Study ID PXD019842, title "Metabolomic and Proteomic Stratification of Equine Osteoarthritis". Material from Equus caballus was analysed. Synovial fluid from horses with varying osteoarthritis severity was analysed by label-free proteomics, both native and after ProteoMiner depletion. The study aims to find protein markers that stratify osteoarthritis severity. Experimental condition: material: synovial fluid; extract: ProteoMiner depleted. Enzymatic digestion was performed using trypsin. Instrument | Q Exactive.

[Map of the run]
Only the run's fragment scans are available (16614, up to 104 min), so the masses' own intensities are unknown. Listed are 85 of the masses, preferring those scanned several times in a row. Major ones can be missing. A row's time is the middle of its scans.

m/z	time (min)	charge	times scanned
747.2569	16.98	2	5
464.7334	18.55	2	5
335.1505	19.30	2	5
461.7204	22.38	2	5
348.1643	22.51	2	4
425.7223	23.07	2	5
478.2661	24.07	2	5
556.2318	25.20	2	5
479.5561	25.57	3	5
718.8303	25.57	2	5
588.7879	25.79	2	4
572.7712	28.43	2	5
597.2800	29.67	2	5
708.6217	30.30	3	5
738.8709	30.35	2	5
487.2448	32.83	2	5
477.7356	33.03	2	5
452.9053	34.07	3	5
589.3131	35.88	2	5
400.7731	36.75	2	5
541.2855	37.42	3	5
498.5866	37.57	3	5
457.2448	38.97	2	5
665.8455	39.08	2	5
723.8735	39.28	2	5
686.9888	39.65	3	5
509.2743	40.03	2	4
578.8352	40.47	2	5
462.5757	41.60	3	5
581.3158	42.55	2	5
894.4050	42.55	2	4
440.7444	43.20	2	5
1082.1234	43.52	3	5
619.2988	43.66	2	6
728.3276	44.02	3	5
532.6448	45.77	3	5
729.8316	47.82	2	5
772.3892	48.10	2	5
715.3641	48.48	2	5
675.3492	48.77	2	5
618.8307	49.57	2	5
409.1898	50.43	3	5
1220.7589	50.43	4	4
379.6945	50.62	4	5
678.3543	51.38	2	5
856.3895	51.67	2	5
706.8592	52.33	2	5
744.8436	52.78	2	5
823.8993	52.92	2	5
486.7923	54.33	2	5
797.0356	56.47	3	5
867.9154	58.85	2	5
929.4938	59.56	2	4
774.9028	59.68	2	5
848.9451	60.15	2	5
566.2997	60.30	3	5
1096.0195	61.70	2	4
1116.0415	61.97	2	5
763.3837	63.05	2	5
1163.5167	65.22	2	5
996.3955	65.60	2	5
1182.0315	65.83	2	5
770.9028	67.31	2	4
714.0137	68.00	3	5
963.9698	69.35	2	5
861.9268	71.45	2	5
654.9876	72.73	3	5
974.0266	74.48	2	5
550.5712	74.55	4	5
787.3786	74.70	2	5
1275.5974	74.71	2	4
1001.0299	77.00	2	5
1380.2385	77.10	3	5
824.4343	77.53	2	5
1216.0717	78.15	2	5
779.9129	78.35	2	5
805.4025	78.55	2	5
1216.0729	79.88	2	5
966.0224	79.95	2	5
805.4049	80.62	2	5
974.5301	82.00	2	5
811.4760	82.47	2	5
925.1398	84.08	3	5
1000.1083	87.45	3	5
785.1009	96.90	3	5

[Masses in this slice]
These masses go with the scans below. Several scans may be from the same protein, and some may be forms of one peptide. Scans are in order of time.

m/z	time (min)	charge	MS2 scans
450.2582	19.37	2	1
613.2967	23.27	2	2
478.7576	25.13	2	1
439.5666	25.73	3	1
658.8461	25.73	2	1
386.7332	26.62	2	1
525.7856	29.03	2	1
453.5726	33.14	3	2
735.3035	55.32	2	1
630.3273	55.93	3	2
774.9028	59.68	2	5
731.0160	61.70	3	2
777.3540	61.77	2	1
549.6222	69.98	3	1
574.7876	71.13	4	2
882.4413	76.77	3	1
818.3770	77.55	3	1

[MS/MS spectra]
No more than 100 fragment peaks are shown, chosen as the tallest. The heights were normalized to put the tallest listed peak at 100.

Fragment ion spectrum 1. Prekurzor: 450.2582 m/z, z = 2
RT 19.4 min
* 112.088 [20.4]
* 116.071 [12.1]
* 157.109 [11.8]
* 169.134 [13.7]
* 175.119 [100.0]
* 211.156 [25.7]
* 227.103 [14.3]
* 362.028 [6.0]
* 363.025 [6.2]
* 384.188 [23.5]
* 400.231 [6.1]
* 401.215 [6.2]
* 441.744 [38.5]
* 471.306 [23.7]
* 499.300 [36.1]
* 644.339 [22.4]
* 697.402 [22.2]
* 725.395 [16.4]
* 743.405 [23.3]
Leading candidate: RVKDPER
Conf.: confident, 98%
Other contenders: none close
From: TOG array regulator of axonemal microtubules 2 (TOGARAM2, F6ZJJ2)
What each peak is: imm R-NH3 = 112.088 | y1-H2O+ = 157.109 | y1+ = 175.119 | int(PE) = 227.103 | y3-NH3+ = 384.188 | y3+ = 401.215 | parent-NH3++ = 441.744 | a4+ = 471.306 | b4+ = 499.300 | y5+ = 644.339 | a6+ = 697.402 | b6+ = 725.395 | y6+ = 743.405

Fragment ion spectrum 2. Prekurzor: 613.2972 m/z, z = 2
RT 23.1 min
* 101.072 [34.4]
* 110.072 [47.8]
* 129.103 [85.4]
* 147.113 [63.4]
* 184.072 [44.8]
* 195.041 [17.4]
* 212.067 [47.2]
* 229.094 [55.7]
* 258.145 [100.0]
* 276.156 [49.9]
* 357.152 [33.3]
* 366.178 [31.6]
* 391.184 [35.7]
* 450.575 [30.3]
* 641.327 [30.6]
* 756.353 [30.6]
Leading candidate: NNQIDHIDEK
Conf.: confident, 99%
Other contenders: none close
From: Lumican (LUM, A0A9L0T021)
What each peak is: imm Q = 101.072 | imm H = 110.072 | y1-H2O+ = 129.103 | y1+ = 147.113 | b2-NH3+ = 212.067 | b2+ = 229.094 | y2-H2O+ = 258.145 | y2+ = 276.156 | b3+ = 357.152 | int(IDH) = 366.178 | y3+ = 391.184 | y5+ = 641.327 | y6+ = 756.353

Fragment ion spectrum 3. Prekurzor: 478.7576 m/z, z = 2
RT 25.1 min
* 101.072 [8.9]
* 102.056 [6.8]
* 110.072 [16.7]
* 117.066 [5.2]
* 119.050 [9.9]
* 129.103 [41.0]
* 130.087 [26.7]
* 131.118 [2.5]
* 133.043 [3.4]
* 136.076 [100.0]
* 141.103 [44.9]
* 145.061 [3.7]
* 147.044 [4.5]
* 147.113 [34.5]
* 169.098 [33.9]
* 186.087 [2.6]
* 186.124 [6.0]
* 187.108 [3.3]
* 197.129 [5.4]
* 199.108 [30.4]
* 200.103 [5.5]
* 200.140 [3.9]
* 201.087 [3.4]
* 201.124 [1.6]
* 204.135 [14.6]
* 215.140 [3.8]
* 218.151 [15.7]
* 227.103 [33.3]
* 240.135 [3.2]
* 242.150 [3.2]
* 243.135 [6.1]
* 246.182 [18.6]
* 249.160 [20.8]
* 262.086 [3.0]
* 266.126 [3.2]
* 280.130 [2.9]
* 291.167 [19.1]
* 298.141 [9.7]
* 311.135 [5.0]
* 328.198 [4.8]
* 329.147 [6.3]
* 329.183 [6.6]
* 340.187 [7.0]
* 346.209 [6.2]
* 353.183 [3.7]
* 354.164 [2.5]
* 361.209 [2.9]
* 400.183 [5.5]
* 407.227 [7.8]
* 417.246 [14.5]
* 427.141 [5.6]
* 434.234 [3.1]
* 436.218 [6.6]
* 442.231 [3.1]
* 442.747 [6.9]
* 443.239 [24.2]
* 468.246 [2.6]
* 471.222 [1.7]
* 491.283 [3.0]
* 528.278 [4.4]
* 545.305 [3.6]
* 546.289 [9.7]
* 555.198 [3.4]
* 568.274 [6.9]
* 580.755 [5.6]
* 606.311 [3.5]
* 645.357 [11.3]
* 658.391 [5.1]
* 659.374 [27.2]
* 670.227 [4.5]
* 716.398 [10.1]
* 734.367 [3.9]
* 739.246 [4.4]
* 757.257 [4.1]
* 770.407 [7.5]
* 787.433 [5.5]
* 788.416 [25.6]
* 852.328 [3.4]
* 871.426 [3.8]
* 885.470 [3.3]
Leading candidate: APELQ(deam)AQAK
Conf.: confident, 98%
Other contenders: none close
From: Apolipoprotein A-II (APOA2, P83704)
What each peak is: imm Q = 101.072 | imm E = 102.056 | y1-H2O+ = 129.103 | y1-NH3+ = 130.087 | a2+ = 141.103 | y1+ = 147.113 | b2+ = 169.098 | y2-H2O+ = 200.140 | y2-NH3+ = 201.124 | y2+ = 218.151 | b3-H2O+ = 280.130 | b3+ = 298.141 | y3-H2O+ = 328.198 | int(Q(deam)AQ) = 329.147 | y3-NH3+ = 329.183 | int(PEL) = 340.187 | y3+ = 346.209 | int(Q(deam)AQA) = 400.183 | y4+ = 417.246 | y8-H2O++ = 434.234 | int(LQ(deam)AQ) = 442.231 | y8++ = 443.239 | y5+ = 546.289 | y6+ = 659.374 | y7-H2O+ = 770.407 | y7+ = 788.416 | y8+ = 885.470

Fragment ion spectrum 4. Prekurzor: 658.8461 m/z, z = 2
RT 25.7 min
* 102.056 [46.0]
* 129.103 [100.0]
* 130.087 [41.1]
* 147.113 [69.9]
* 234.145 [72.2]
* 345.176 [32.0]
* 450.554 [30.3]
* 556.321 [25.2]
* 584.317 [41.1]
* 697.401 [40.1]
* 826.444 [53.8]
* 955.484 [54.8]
Leading candidate: RDQALLEEQSK
Conf.: confident, 99%
Other contenders: none close
From: F-actin cross-linking protein (ACTN4, A0A3Q2I5S8)
What each peak is: imm E = 102.056 | y1-H2O+ = 129.103 | y1-NH3+ = 130.087 | y1+ = 147.113 | y2+ = 234.145 | y3-NH3+ = 345.176 | a5+ = 556.321 | b5+ = 584.317 | b6+ = 697.401 | b7+ = 826.444 | b8+ = 955.484

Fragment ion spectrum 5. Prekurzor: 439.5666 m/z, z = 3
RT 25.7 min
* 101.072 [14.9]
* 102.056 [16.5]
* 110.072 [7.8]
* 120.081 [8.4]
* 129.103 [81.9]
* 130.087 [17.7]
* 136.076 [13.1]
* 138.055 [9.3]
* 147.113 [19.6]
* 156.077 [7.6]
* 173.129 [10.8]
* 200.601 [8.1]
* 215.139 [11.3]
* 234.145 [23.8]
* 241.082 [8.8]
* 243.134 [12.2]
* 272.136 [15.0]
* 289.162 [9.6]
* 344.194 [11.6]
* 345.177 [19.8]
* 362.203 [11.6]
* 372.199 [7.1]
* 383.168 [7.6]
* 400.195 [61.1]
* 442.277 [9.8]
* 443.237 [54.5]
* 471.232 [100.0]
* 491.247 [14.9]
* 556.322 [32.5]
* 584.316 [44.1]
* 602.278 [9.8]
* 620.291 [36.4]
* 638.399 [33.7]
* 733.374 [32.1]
Same neutral mass as scan 4, in a different charge state and at about the same time. Recurring here: scan 4's b5+, y1+ and y2+.
Leading candidate: RDQALLEEQSK
Conf.: confident, 99%
Other contenders: none close
From: F-actin cross-linking protein (ACTN4, A0A3Q2I5S8)
What each peak is: imm Q = 101.072 | imm E = 102.056 | y1-H2O+ = 129.103 | y1-NH3+ = 130.087 | y1+ = 147.113 | b3++ = 200.601 | int(LE-CO) = 215.139 | y2+ = 234.145 | int(LE) = 243.134 | b2+ = 272.136 | y3-H2O+ = 344.194 | y3-NH3+ = 345.177 | y3+ = 362.203 | a3+ = 372.199 | b3-NH3+ = 383.168 | b3+ = 400.195 | a4+ = 443.237 | b4+ = 471.232 | y4+ = 491.247 | a5+ = 556.322 | b5+ = 584.316 | y5-H2O+ = 602.278 | y5+ = 620.291 | y6+ = 733.374

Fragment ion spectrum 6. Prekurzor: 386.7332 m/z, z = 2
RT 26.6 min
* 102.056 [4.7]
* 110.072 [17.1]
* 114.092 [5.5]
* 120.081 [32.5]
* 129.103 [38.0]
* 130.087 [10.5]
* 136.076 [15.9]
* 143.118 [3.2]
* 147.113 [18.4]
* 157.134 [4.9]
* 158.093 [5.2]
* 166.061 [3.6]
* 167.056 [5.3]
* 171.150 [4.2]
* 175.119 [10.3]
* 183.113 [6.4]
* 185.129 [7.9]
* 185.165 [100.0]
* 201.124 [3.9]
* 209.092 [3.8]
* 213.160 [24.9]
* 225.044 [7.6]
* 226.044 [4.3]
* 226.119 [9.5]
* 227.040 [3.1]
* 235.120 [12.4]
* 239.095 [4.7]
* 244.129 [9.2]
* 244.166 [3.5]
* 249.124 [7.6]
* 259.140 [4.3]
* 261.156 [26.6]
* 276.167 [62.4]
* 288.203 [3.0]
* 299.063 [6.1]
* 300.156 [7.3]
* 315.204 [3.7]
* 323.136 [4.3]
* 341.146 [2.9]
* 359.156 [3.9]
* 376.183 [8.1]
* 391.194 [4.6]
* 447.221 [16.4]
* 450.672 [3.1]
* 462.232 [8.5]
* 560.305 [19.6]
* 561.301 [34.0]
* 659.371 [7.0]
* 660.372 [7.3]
Leading candidate: IVLADNK
Conf.: confident, 99%
Other contenders: none close
From: Joining chain of multimeric IgA and IgM (A0A9L0RV55)
What each peak is: y1-H2O+ = 129.103 | y1-NH3+ = 130.087 | y1+ = 147.113 | a2+ = 185.165 | b2+ = 213.160 | y2-NH3+ = 244.129 | y2+ = 261.156 | int(LAD) = 300.156 | y3-NH3+ = 359.156 | y3+ = 376.183 | y4+ = 447.221 | y5+ = 560.305 | y6+ = 659.371

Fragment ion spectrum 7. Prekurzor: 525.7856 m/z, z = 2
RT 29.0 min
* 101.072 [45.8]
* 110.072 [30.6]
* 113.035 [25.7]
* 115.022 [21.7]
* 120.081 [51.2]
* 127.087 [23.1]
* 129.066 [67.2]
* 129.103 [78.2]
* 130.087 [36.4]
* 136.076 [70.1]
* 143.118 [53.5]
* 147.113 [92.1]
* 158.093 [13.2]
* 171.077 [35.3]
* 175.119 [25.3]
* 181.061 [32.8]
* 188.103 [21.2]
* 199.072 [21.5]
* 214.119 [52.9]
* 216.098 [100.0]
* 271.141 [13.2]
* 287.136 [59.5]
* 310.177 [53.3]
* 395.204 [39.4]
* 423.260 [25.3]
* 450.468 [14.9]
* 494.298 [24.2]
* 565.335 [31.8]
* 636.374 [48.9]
Leading candidate: TNAQAAALYK
Conf.: confident, 99%
Other contenders: none close
From: Macrophage-capping protein (CAPG, A0A3Q2H7R9)
What each peak is: imm Q = 101.072 | y1-H2O+ = 129.103 | y1-NH3+ = 130.087 | imm Y = 136.076 | y1+ = 147.113 | a2+ = 188.103 | b2-NH3+ = 199.072 | int(AAA) = 214.119 | b2+ = 216.098 | int(AQA) = 271.141 | b3+ = 287.136 | y2+ = 310.177 | y3+ = 423.260 | y4+ = 494.298 | y5+ = 565.335 | y6+ = 636.374

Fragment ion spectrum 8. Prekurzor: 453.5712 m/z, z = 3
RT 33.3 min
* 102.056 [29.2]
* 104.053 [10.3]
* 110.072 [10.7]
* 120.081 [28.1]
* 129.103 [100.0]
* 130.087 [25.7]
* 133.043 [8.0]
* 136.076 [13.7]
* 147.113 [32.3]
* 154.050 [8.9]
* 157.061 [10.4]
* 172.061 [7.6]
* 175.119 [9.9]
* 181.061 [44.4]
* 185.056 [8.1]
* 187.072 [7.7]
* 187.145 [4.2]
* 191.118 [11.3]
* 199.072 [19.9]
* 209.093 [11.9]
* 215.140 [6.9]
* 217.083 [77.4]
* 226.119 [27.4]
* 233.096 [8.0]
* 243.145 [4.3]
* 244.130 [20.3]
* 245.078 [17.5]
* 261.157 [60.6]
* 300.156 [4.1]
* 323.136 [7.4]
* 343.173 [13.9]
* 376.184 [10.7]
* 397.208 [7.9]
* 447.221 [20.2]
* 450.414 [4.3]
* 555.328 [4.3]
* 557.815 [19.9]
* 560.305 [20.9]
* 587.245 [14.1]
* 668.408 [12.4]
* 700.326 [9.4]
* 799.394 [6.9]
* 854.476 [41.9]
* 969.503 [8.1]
Compared with scan 6, this peptide measures about 586.24 Da heavier. The peaks in common include that scan's y1+, y2+, y3+, y4+ and y5+. Moved by the same mass: scan 6's b2+ to 799.394 (b7+ here).
Leading candidate: DEGERIVLADNK
Conf.: confident, 99%
Other contenders: none close
From: Joining chain of multimeric IgA and IgM (A0A9L0RV55)
What each peak is: imm E = 102.056 | y1-H2O+ = 129.103 | y1-NH3+ = 130.087 | y1+ = 147.113 | int(EG) = 187.072 | a2+ = 217.083 | y2-H2O+ = 243.145 | y2-NH3+ = 244.130 | b2+ = 245.078 | y2+ = 261.157 | int(LAD) = 300.156 | int(GER) = 343.173 | y3+ = 376.184 | y4+ = 447.221 | y10++ = 557.815 | y5+ = 560.305 | b5+ = 587.245 | b6+ = 700.326 | b7+ = 799.394

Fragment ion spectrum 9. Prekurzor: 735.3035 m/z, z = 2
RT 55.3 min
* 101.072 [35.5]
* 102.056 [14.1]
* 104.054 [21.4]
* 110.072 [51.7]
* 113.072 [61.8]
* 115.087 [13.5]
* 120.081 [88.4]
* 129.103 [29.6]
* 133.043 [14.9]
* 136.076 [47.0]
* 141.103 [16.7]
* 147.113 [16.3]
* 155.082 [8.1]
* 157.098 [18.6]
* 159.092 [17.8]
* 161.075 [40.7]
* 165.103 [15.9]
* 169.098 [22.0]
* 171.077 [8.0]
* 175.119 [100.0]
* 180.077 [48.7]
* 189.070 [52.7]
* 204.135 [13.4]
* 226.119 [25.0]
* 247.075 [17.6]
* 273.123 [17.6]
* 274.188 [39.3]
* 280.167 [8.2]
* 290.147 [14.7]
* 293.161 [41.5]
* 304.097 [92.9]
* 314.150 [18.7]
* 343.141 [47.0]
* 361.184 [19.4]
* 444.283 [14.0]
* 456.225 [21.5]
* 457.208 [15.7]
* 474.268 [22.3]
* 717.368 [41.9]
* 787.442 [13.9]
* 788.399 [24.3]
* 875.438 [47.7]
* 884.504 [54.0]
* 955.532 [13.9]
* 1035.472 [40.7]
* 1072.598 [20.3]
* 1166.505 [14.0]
Leading candidate: GMDMC(cam)SAGWLADR
Conf.: confident, 99%
Other contenders: none close
From: Aggrecan core protein (ACAN, F7C3C6)
What each peak is: imm M = 104.054 | imm C(cam) = 133.043 | imm W = 159.092 | a2+ = 161.075 | y1+ = 175.119 | b2+ = 189.070 | y2-NH3+ = 273.123 | y2+ = 290.147 | b3+ = 304.097 | y3+ = 361.184 | y4+ = 474.268 | y6+ = 717.368 | y7+ = 788.399 | y8+ = 875.438 | y9+ = 1035.472 | y10+ = 1166.505

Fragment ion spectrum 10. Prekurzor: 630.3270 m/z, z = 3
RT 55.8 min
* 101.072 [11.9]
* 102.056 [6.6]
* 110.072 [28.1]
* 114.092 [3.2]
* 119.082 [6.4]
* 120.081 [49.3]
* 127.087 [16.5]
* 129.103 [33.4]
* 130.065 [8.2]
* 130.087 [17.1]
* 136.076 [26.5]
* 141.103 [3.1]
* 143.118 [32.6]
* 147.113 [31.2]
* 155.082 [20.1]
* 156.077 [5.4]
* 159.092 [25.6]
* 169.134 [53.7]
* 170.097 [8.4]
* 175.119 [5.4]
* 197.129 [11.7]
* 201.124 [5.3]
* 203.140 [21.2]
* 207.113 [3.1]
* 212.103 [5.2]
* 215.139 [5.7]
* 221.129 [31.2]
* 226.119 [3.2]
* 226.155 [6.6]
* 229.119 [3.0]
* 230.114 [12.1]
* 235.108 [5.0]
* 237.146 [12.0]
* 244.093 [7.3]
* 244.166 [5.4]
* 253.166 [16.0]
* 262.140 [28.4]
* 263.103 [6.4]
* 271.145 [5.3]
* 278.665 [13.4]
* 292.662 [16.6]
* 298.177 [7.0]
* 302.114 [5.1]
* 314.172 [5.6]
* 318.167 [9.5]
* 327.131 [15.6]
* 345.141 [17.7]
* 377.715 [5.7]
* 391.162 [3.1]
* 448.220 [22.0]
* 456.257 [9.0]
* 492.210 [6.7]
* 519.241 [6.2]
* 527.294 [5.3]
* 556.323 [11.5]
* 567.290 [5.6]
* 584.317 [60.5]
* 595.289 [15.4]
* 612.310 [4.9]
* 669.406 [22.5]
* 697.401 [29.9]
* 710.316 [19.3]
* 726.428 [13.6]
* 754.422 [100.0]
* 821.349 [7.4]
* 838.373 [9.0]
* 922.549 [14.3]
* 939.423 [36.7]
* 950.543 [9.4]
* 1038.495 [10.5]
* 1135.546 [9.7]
Leading candidate: (cam)-LREQLGPVTQDFWDK
Conf.: possible, 60%
Other contenders: LRE(cam)QLGPVTQDFWDK (unlikely, 15%); another sequence or form (unlikely, 25%)
Localization is not certain.
From: Apolipoprotein A-I (APOA1, A0A9L0RR06), if the peptide is right
What each peak is, taking the likeliest candidate: imm Q = 101.072 | imm E = 102.056 | imm F = 120.081 | int(GP-CO) = 127.087 | y1-H2O+ = 129.103 | y1-NH3+ = 130.087 | a1+ = 143.118 | y1+ = 147.113 | int(GP) = 155.082 | imm W = 159.092 | int(PV-CO) = 169.134 | int(PV) = 197.129 | int(VT) = 201.124 | int(TQ-H2O) = 212.103 | int(TQ) = 230.114 | int(DF-CO) = 235.108 | int(QD) = 244.093 | y2+ = 262.140 | int(DF) = 263.103 | b4++ = 292.662 | int(PVT) = 298.177 | int(WD) = 302.114 | int(TQD-H2O) = 327.131 | int(TQD) = 345.141 | b6++ = 377.715 | int(QDF) = 391.162 | y3+ = 448.220 | b3+ = 456.257 | int(TQDF) = 492.210 | int(REQL) = 527.294 | a4+ = 556.323 | b4-NH3+ = 567.290 | b4+ = 584.317 | y4+ = 595.289 | a5+ = 669.406 | b5+ = 697.401 | y5+ = 710.316 | a6+ = 726.428 | b6+ = 754.422 | y6-NH3+ = 821.349 | y6+ = 838.373 | a8+ = 922.549 | y7+ = 939.423 | b8+ = 950.543 | y8+ = 1038.495 | y9+ = 1135.546

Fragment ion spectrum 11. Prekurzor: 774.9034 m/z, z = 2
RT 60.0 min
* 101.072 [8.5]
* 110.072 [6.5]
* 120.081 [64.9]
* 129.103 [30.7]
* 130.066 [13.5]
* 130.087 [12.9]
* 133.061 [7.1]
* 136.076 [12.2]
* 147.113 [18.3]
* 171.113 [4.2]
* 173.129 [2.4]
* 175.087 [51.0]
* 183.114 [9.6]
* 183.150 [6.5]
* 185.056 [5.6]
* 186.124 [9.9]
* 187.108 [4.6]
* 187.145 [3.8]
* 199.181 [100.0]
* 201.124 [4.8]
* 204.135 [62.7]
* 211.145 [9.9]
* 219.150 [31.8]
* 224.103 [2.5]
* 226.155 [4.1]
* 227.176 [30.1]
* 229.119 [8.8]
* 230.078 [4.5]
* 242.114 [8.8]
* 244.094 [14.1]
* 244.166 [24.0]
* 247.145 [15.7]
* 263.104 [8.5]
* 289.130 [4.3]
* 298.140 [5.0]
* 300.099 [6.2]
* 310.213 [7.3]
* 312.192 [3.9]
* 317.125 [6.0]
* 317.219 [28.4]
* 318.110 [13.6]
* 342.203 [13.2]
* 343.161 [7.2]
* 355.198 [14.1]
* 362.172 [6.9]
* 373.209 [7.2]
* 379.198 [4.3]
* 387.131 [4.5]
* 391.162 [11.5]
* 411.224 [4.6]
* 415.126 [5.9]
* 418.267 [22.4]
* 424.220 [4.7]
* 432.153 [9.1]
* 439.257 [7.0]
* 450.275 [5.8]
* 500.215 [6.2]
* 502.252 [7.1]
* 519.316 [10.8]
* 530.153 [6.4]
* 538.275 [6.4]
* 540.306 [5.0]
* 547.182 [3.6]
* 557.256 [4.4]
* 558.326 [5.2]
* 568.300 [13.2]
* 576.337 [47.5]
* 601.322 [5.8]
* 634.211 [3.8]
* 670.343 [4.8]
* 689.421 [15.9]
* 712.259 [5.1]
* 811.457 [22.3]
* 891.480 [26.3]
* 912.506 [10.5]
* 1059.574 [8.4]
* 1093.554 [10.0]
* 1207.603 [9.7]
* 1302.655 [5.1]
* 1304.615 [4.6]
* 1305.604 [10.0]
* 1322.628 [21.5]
Leading candidate: no peptide assigned

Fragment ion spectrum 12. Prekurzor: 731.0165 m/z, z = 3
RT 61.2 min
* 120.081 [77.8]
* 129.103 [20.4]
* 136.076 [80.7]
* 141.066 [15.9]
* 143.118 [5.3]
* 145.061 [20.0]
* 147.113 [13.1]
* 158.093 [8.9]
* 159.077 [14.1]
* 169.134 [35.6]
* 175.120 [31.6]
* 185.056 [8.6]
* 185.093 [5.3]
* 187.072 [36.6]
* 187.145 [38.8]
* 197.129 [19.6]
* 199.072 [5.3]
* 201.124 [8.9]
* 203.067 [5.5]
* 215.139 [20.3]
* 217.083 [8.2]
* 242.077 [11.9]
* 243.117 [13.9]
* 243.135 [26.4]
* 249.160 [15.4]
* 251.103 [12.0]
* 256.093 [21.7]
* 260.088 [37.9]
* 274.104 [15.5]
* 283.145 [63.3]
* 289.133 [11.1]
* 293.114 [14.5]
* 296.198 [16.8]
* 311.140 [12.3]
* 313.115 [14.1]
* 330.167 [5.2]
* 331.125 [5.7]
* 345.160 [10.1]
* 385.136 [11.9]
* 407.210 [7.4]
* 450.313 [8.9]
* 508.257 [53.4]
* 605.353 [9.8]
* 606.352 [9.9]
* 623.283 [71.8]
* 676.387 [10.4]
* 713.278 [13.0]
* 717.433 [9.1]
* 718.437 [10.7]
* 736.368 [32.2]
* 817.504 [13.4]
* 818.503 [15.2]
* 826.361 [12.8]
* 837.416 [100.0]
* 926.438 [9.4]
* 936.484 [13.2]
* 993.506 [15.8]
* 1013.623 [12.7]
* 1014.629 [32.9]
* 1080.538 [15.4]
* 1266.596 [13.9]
Leading candidate: FYEGSELVADSGVTIDTTMR
Conf.: confident, 99%
Other contenders: none close
From: Thrombospondin-4 (THBS4, F7E0P3)
What each peak is: imm F = 120.081 | imm Y = 136.076 | int(GS) = 145.061 | y1-NH3+ = 158.093 | int(EG-CO) = 159.077 | y1+ = 175.120 | int(DS-H2O) = 185.056 | int(EG) = 187.072 | int(TI-CO) = 187.145 | int(TI-H2O) = 197.129 | int(SE-H2O) = 199.072 | int(VT) = 201.124 | int(DS) = 203.067 | int(TI) = 215.139 | int(SE) = 217.083 | int(DSG-H2O) = 242.077 | int(EL) = 243.135 | int(EGS-H2O) = 256.093 | int(DSG) = 260.088 | int(EGS) = 274.104 | a2+ = 283.145 | y2-NH3+ = 289.133 | int(YE) = 293.114 | b2+ = 311.140 | int(SEL) = 330.167 | int(ADSG) = 331.125 | y3+ = 407.210 | y4+ = 508.257 | y5+ = 623.283 | b6+ = 713.278 | y6+ = 736.368 | b7+ = 826.361 | y7+ = 837.416 | y8+ = 936.484 | y9+ = 993.506 | y10+ = 1080.538 | y12+ = 1266.596

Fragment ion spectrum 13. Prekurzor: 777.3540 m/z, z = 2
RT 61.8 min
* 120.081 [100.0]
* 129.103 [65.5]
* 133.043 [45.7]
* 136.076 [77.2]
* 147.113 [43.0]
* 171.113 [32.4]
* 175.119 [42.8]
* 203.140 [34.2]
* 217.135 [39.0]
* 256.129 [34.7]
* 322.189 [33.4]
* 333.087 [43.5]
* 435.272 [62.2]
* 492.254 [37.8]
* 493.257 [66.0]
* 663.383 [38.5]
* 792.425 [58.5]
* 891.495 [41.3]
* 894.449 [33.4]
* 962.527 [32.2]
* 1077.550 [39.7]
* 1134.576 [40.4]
Leading candidate: GSDC(cam)GDAVELDLFR
Conf.: confident, 99%
Other contenders: none close
From: Fibrinogen alpha chain (FGA, A0A3Q2HTG2)
What each peak is: imm F = 120.081 | imm C(cam) = 133.043 | int(AV) = 171.113 | y1+ = 175.119 | y2+ = 322.189 | int(DC(cam)G) = 333.087 | y3+ = 435.272 | y5+ = 663.383 | y6+ = 792.425 | y7+ = 891.495 | y8+ = 962.527 | y9+ = 1077.550 | y10+ = 1134.576

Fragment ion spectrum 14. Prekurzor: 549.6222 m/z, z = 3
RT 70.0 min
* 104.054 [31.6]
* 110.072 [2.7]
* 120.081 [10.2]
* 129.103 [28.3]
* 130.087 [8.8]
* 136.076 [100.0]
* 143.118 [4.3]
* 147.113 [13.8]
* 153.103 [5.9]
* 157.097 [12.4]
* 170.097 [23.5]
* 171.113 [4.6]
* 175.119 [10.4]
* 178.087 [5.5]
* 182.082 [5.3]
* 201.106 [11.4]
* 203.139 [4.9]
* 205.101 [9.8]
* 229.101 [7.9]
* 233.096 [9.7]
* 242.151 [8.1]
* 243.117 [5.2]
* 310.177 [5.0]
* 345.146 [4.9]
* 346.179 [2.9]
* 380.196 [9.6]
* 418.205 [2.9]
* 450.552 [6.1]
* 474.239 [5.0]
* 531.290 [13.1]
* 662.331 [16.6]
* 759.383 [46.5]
Leading candidate: TMLQIAVMPMLNER
Conf.: confident, 99%
Other contenders: none close
From: Phospholipid transfer protein (PLTP, F7CR03)
What each peak is: imm M = 104.054 | y1+ = 175.119 | a2+ = 205.101 | b2+ = 233.096 | b3+ = 346.179 | y6++ = 380.196 | y3+ = 418.205 | b4+ = 474.239 | y4+ = 531.290 | y5+ = 662.331 | y6+ = 759.383

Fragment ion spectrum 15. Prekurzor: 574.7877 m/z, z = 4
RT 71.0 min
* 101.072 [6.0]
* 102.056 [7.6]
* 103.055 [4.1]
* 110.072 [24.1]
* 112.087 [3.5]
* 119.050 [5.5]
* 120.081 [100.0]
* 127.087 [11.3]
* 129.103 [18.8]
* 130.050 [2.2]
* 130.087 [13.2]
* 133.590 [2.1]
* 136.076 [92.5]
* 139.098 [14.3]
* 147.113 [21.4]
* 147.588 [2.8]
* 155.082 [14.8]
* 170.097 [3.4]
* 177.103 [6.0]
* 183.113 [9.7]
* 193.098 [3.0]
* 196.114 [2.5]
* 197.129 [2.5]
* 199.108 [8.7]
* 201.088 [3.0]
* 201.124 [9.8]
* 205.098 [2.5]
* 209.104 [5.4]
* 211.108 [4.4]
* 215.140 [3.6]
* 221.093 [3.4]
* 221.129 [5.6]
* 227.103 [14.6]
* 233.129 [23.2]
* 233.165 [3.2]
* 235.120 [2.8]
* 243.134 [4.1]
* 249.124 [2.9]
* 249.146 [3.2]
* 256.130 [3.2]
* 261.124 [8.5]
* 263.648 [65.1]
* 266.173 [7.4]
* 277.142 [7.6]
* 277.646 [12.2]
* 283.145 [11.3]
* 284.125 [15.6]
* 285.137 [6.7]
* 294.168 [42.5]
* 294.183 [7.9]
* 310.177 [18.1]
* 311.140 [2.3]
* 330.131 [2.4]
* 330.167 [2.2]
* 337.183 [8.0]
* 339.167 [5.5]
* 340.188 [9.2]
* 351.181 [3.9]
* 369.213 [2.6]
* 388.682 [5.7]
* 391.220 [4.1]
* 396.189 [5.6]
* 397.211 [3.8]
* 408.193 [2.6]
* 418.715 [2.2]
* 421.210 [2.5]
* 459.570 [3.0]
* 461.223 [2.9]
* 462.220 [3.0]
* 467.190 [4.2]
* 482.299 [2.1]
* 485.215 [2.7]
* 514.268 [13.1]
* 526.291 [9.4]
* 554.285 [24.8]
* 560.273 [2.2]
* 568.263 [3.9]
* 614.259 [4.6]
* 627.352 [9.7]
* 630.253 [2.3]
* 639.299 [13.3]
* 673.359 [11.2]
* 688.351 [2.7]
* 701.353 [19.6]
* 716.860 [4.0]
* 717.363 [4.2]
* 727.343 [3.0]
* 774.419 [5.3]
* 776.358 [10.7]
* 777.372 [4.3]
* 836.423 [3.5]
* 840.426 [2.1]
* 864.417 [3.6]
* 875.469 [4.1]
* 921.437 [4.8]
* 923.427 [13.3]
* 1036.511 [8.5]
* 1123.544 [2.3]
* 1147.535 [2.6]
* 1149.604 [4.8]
Leading candidate: RHPYFYGPELLFHAEEYK
Conf.: confident, 99%
Other contenders: none close
From: Albumin (ALB, P35747)
What each peak is: imm E = 102.056 | imm H = 110.072 | imm R-NH3 = 112.087 | imm F = 120.081 | int(GP-CO) = 127.087 | y1-H2O+ = 129.103 | y1-NH3+ = 130.087 | imm Y = 136.076 | y1+ = 147.113 | b2++ = 147.588 | int(GP) = 155.082 | int(YG-CO) = 193.098 | b3++ = 196.114 | int(PE-CO) = 199.108 | int(AE) = 201.088 | int(HA) = 209.104 | y3-H2O++ = 211.108 | int(EL-CO) = 215.140 | int(YG) = 221.093 | int(PE) = 227.103 | int(PY-CO) = 233.129 | int(HP) = 235.120 | int(EL) = 243.134 | int(PY) = 261.124 | a2+ = 266.173 | b2-NH3+ = 277.142 | b4++ = 277.646 | int(YF-CO) = 283.145 | int(GPE) = 284.125 | int(FH) = 285.137 | b2+ = 294.168 | y2+ = 310.177 | int(YF) = 311.140 | int(AEE) = 330.131 | int(PEL) = 340.188 | b5++ = 351.181 | y6++ = 388.682 | b3+ = 391.220 | int(GPEL) = 397.211 | int(PYF) = 408.193 | y3-H2O+ = 421.210 | b7++ = 461.223 | y7++ = 462.220 | int(HAEE) = 467.190 | int(FHAE) = 485.215 | a4+ = 526.291 | b4+ = 554.285 | y4+ = 568.263 | y5+ = 639.299 | a5+ = 673.359 | y11++ = 688.351 | b5+ = 701.353 | y12++ = 716.860 | y12++ isotope = 717.363 | y6+ = 776.358 | a6+ = 836.423 | b6+ = 864.417 | b7+ = 921.437 | y7+ = 923.427 | y8+ = 1036.511 | b9+ = 1147.535 | y9+ = 1149.604

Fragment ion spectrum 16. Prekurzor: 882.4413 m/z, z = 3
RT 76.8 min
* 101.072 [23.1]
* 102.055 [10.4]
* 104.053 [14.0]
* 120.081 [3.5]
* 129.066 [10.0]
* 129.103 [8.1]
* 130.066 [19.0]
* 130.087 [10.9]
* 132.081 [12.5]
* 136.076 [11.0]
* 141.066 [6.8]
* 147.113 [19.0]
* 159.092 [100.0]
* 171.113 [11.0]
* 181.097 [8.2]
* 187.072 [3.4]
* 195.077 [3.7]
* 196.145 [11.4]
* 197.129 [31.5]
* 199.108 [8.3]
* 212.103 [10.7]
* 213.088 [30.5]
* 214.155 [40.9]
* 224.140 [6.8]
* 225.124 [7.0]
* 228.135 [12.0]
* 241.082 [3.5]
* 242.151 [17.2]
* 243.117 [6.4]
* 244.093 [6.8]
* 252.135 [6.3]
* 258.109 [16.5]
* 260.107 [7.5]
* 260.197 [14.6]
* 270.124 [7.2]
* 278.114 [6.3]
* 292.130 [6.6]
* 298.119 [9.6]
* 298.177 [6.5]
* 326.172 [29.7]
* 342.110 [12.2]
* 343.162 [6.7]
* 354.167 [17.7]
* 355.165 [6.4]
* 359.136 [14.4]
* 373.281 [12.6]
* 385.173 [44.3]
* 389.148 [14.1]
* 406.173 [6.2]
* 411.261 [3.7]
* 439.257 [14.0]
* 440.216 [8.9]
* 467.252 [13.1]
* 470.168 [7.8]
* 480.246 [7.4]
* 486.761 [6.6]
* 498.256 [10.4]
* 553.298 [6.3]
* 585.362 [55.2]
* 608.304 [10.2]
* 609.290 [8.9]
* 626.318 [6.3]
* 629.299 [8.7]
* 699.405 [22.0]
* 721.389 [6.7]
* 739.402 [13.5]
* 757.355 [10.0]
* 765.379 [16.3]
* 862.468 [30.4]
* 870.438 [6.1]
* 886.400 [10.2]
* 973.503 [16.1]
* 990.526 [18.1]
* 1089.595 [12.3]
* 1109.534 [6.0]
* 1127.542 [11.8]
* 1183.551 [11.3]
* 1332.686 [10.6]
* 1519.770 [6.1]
Leading candidate: QLPTADLMQEWGDAVQYNPDIIK
Conf.: confident, 99%
Other contenders: none close
From: Complement component C8 beta chain (C8B, A0A3Q2LBD1)
What each peak is: a1+ = 101.072 | imm E = 102.055 | imm M = 104.053 | y1-H2O+ = 129.103 | y1-NH3+ = 130.087 | imm Y = 136.076 | y1+ = 147.113 | imm W = 159.092 | int(AV) = 171.113 | int(PT-H2O) = 181.097 | int(AD) = 187.072 | int(PT) = 199.108 | int(NP) = 212.103 | int(PD) = 213.088 | a2+ = 214.155 | b2-H2O+ = 224.140 | b2-NH3+ = 225.124 | int(VQ) = 228.135 | b2+ = 242.151 | int(GDA) = 244.093 | int(QE) = 258.109 | int(MQ) = 260.107 | y2+ = 260.197 | int(YN) = 278.114 | int(QY) = 292.130 | int(PDI) = 326.172 | int(GDAV) = 343.162 | int(WGD) = 359.136 | y3+ = 373.281 | int(PTAD) = 385.173 | int(MQE) = 389.148 | int(QYN) = 406.173 | int(PDII) = 439.257 | int(NPDI) = 440.216 | y8-H2O++ = 486.761 | int(PTADL) = 498.256 | y5+ = 585.362 | b6-H2O+ = 608.304 | b6-NH3+ = 609.290 | b6+ = 626.318 | int(PTADLM) = 629.299 | y6+ = 699.405 | b7-H2O+ = 721.389 | b7+ = 739.402 | y7+ = 862.468 | b8+ = 870.438 | y8-NH3+ = 973.503 | y8+ = 990.526 | y9+ = 1089.595 | b10-H2O+ = 1109.534 | b10+ = 1127.542 | y12+ = 1332.686

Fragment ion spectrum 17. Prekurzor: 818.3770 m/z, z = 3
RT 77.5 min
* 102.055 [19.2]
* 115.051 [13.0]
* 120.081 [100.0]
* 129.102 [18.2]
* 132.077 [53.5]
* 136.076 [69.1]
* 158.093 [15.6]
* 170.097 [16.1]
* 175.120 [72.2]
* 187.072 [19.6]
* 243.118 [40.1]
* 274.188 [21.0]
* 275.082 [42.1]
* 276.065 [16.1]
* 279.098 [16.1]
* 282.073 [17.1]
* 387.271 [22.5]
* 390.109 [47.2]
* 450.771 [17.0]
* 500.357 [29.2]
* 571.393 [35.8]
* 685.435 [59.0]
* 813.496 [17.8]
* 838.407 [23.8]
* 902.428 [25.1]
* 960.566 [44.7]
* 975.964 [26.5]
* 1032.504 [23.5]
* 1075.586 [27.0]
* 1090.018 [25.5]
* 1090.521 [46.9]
Leading candidate: NC(cam)DLFEEVGEYDFQNALIVR with a sodium ion in place of a proton (+21.982 Da); the site is not settled
Conf.: probable, 90%
Other contenders: none close
From: Albumin (ALB, P35747)
What each peak is: imm E = 102.055 | imm F = 120.081 | imm Y = 136.076 | y1-NH3+ = 158.093 | y1+ = 175.120 | int(GE) = 187.072 | y2+ = 274.188 | b2+ = 275.082 | int(C(cam)D) = 276.065 | int(YD) = 279.098 | y3+ = 387.271 | b3+ = 390.109 | y4+ = 500.357 | y5+ = 571.393 | y6+ = 685.435 | y7+ = 813.496 | y15++ = 902.428 | y8+ = 960.566 | y16++ = 975.964 | y17++ = 1032.504 | y9+ = 1075.586 | y18++ = 1090.018 | y18++ isotope = 1090.521

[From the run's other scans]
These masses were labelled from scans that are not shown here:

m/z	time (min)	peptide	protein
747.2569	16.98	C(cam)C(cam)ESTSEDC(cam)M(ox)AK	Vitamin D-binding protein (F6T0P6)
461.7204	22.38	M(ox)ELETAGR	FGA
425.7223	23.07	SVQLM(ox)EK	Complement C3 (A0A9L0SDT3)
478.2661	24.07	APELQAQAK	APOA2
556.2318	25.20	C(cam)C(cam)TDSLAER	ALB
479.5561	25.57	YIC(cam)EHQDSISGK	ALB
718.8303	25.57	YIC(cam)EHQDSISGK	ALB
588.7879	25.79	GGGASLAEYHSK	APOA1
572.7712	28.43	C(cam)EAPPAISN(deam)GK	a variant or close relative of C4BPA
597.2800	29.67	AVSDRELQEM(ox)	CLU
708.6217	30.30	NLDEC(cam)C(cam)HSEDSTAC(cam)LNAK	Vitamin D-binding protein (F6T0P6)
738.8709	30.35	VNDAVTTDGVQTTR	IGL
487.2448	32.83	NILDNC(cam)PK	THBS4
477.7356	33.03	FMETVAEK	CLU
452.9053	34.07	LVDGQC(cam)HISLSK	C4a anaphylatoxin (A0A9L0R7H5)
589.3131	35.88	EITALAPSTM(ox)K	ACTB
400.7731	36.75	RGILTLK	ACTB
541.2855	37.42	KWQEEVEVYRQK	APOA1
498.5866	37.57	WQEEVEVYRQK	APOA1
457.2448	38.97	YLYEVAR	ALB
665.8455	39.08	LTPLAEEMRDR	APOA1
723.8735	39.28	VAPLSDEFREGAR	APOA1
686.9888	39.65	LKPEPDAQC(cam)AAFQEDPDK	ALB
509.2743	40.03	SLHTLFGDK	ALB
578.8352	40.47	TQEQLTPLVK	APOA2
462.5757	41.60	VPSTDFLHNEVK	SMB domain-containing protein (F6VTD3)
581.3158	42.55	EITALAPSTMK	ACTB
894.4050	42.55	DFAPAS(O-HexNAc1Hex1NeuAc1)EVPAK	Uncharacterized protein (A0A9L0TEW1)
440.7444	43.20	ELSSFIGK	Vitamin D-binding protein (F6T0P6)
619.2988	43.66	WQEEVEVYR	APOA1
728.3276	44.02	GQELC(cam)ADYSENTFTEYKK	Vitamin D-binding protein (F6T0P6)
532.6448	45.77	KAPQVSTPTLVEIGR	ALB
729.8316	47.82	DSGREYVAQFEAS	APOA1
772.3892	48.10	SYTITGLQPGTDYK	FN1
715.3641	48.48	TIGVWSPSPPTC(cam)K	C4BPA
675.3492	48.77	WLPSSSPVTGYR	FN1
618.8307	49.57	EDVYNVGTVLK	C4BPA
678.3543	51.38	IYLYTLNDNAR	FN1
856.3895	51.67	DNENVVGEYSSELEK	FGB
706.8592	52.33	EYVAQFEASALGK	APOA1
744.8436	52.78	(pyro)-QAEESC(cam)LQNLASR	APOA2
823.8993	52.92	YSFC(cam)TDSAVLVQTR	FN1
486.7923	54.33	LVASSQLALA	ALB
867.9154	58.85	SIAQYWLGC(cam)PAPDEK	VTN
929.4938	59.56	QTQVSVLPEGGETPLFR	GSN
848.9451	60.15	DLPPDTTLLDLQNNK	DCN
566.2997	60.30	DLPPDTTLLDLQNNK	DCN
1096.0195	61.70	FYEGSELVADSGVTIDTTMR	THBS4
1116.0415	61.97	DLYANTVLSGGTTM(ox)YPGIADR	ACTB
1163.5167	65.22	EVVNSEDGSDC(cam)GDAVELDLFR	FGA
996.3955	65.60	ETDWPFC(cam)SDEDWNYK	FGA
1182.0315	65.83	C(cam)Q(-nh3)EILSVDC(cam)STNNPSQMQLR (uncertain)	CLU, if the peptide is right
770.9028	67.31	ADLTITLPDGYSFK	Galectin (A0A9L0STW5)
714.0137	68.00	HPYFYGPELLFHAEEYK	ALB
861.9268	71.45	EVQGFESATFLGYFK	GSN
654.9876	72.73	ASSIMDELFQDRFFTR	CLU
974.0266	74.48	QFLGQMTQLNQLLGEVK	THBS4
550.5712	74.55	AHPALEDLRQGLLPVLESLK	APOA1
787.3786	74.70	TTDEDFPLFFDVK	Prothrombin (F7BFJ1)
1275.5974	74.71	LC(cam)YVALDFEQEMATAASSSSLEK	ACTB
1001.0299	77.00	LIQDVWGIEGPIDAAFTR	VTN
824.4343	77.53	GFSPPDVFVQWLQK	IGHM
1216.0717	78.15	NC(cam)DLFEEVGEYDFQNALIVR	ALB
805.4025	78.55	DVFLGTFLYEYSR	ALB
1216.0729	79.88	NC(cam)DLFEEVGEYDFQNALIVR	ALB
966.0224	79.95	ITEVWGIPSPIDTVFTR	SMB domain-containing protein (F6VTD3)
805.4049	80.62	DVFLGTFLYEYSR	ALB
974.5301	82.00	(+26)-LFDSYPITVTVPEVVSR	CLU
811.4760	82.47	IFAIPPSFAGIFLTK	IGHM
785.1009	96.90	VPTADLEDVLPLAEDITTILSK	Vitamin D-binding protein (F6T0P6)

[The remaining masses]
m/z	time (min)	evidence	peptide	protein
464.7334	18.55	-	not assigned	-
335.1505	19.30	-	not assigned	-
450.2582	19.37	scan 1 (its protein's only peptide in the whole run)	RVKDPER	TOGARAM2 (rests on one peptide)
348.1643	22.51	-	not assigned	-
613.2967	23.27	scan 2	NNQIDHIDEK	LUM
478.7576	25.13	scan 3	APELQ(deam)AQAK	APOA2
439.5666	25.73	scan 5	RDQALLEEQSK	ACTN4
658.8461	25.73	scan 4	RDQALLEEQSK	ACTN4
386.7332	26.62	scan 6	IVLADNK	Joining chain of multimeric IgA and IgM (A0A9L0RV55)
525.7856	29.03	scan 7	TNAQAAALYK	CAPG
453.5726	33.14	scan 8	DEGERIVLADNK	Joining chain of multimeric IgA and IgM (A0A9L0RV55)
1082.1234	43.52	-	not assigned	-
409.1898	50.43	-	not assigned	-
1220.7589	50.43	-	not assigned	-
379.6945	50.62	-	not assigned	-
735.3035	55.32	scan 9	GMDMC(cam)SAGWLADR	ACAN
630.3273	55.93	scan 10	(cam)-LREQLGPVTQDFWDK (uncertain)	APOA1, if the peptide is right
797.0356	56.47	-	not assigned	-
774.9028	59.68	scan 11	not assigned	-
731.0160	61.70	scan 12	FYEGSELVADSGVTIDTTMR	THBS4
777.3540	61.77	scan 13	GSDC(cam)GDAVELDLFR	FGA
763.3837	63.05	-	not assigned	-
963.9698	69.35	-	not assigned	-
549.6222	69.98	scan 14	TMLQIAVMPMLNER	PLTP
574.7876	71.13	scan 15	RHPYFYGPELLFHAEEYK	ALB
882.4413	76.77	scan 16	QLPTADLMQEWGDAVQYNPDIIK	C8B
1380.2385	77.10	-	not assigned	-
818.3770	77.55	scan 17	NC(cam)DLFEEVGEYDFQNALIVR and a sodium ion in place of a proton (+21.982 Da), position not fixed by the fragments	ALB
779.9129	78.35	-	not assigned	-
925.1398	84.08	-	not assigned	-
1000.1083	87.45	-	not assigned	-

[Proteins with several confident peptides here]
- Scans 6 and 8: 2 peptides of Joining chain of multimeric IgA and IgM (A0A9L0RV55). These scans cover residues 217-228 of its 351 residues.
- Scans 15 and 17: 2 peptides of Albumin (ALB, P35747). These scans cover residues 168-185 and 414-433 of its 607 residues.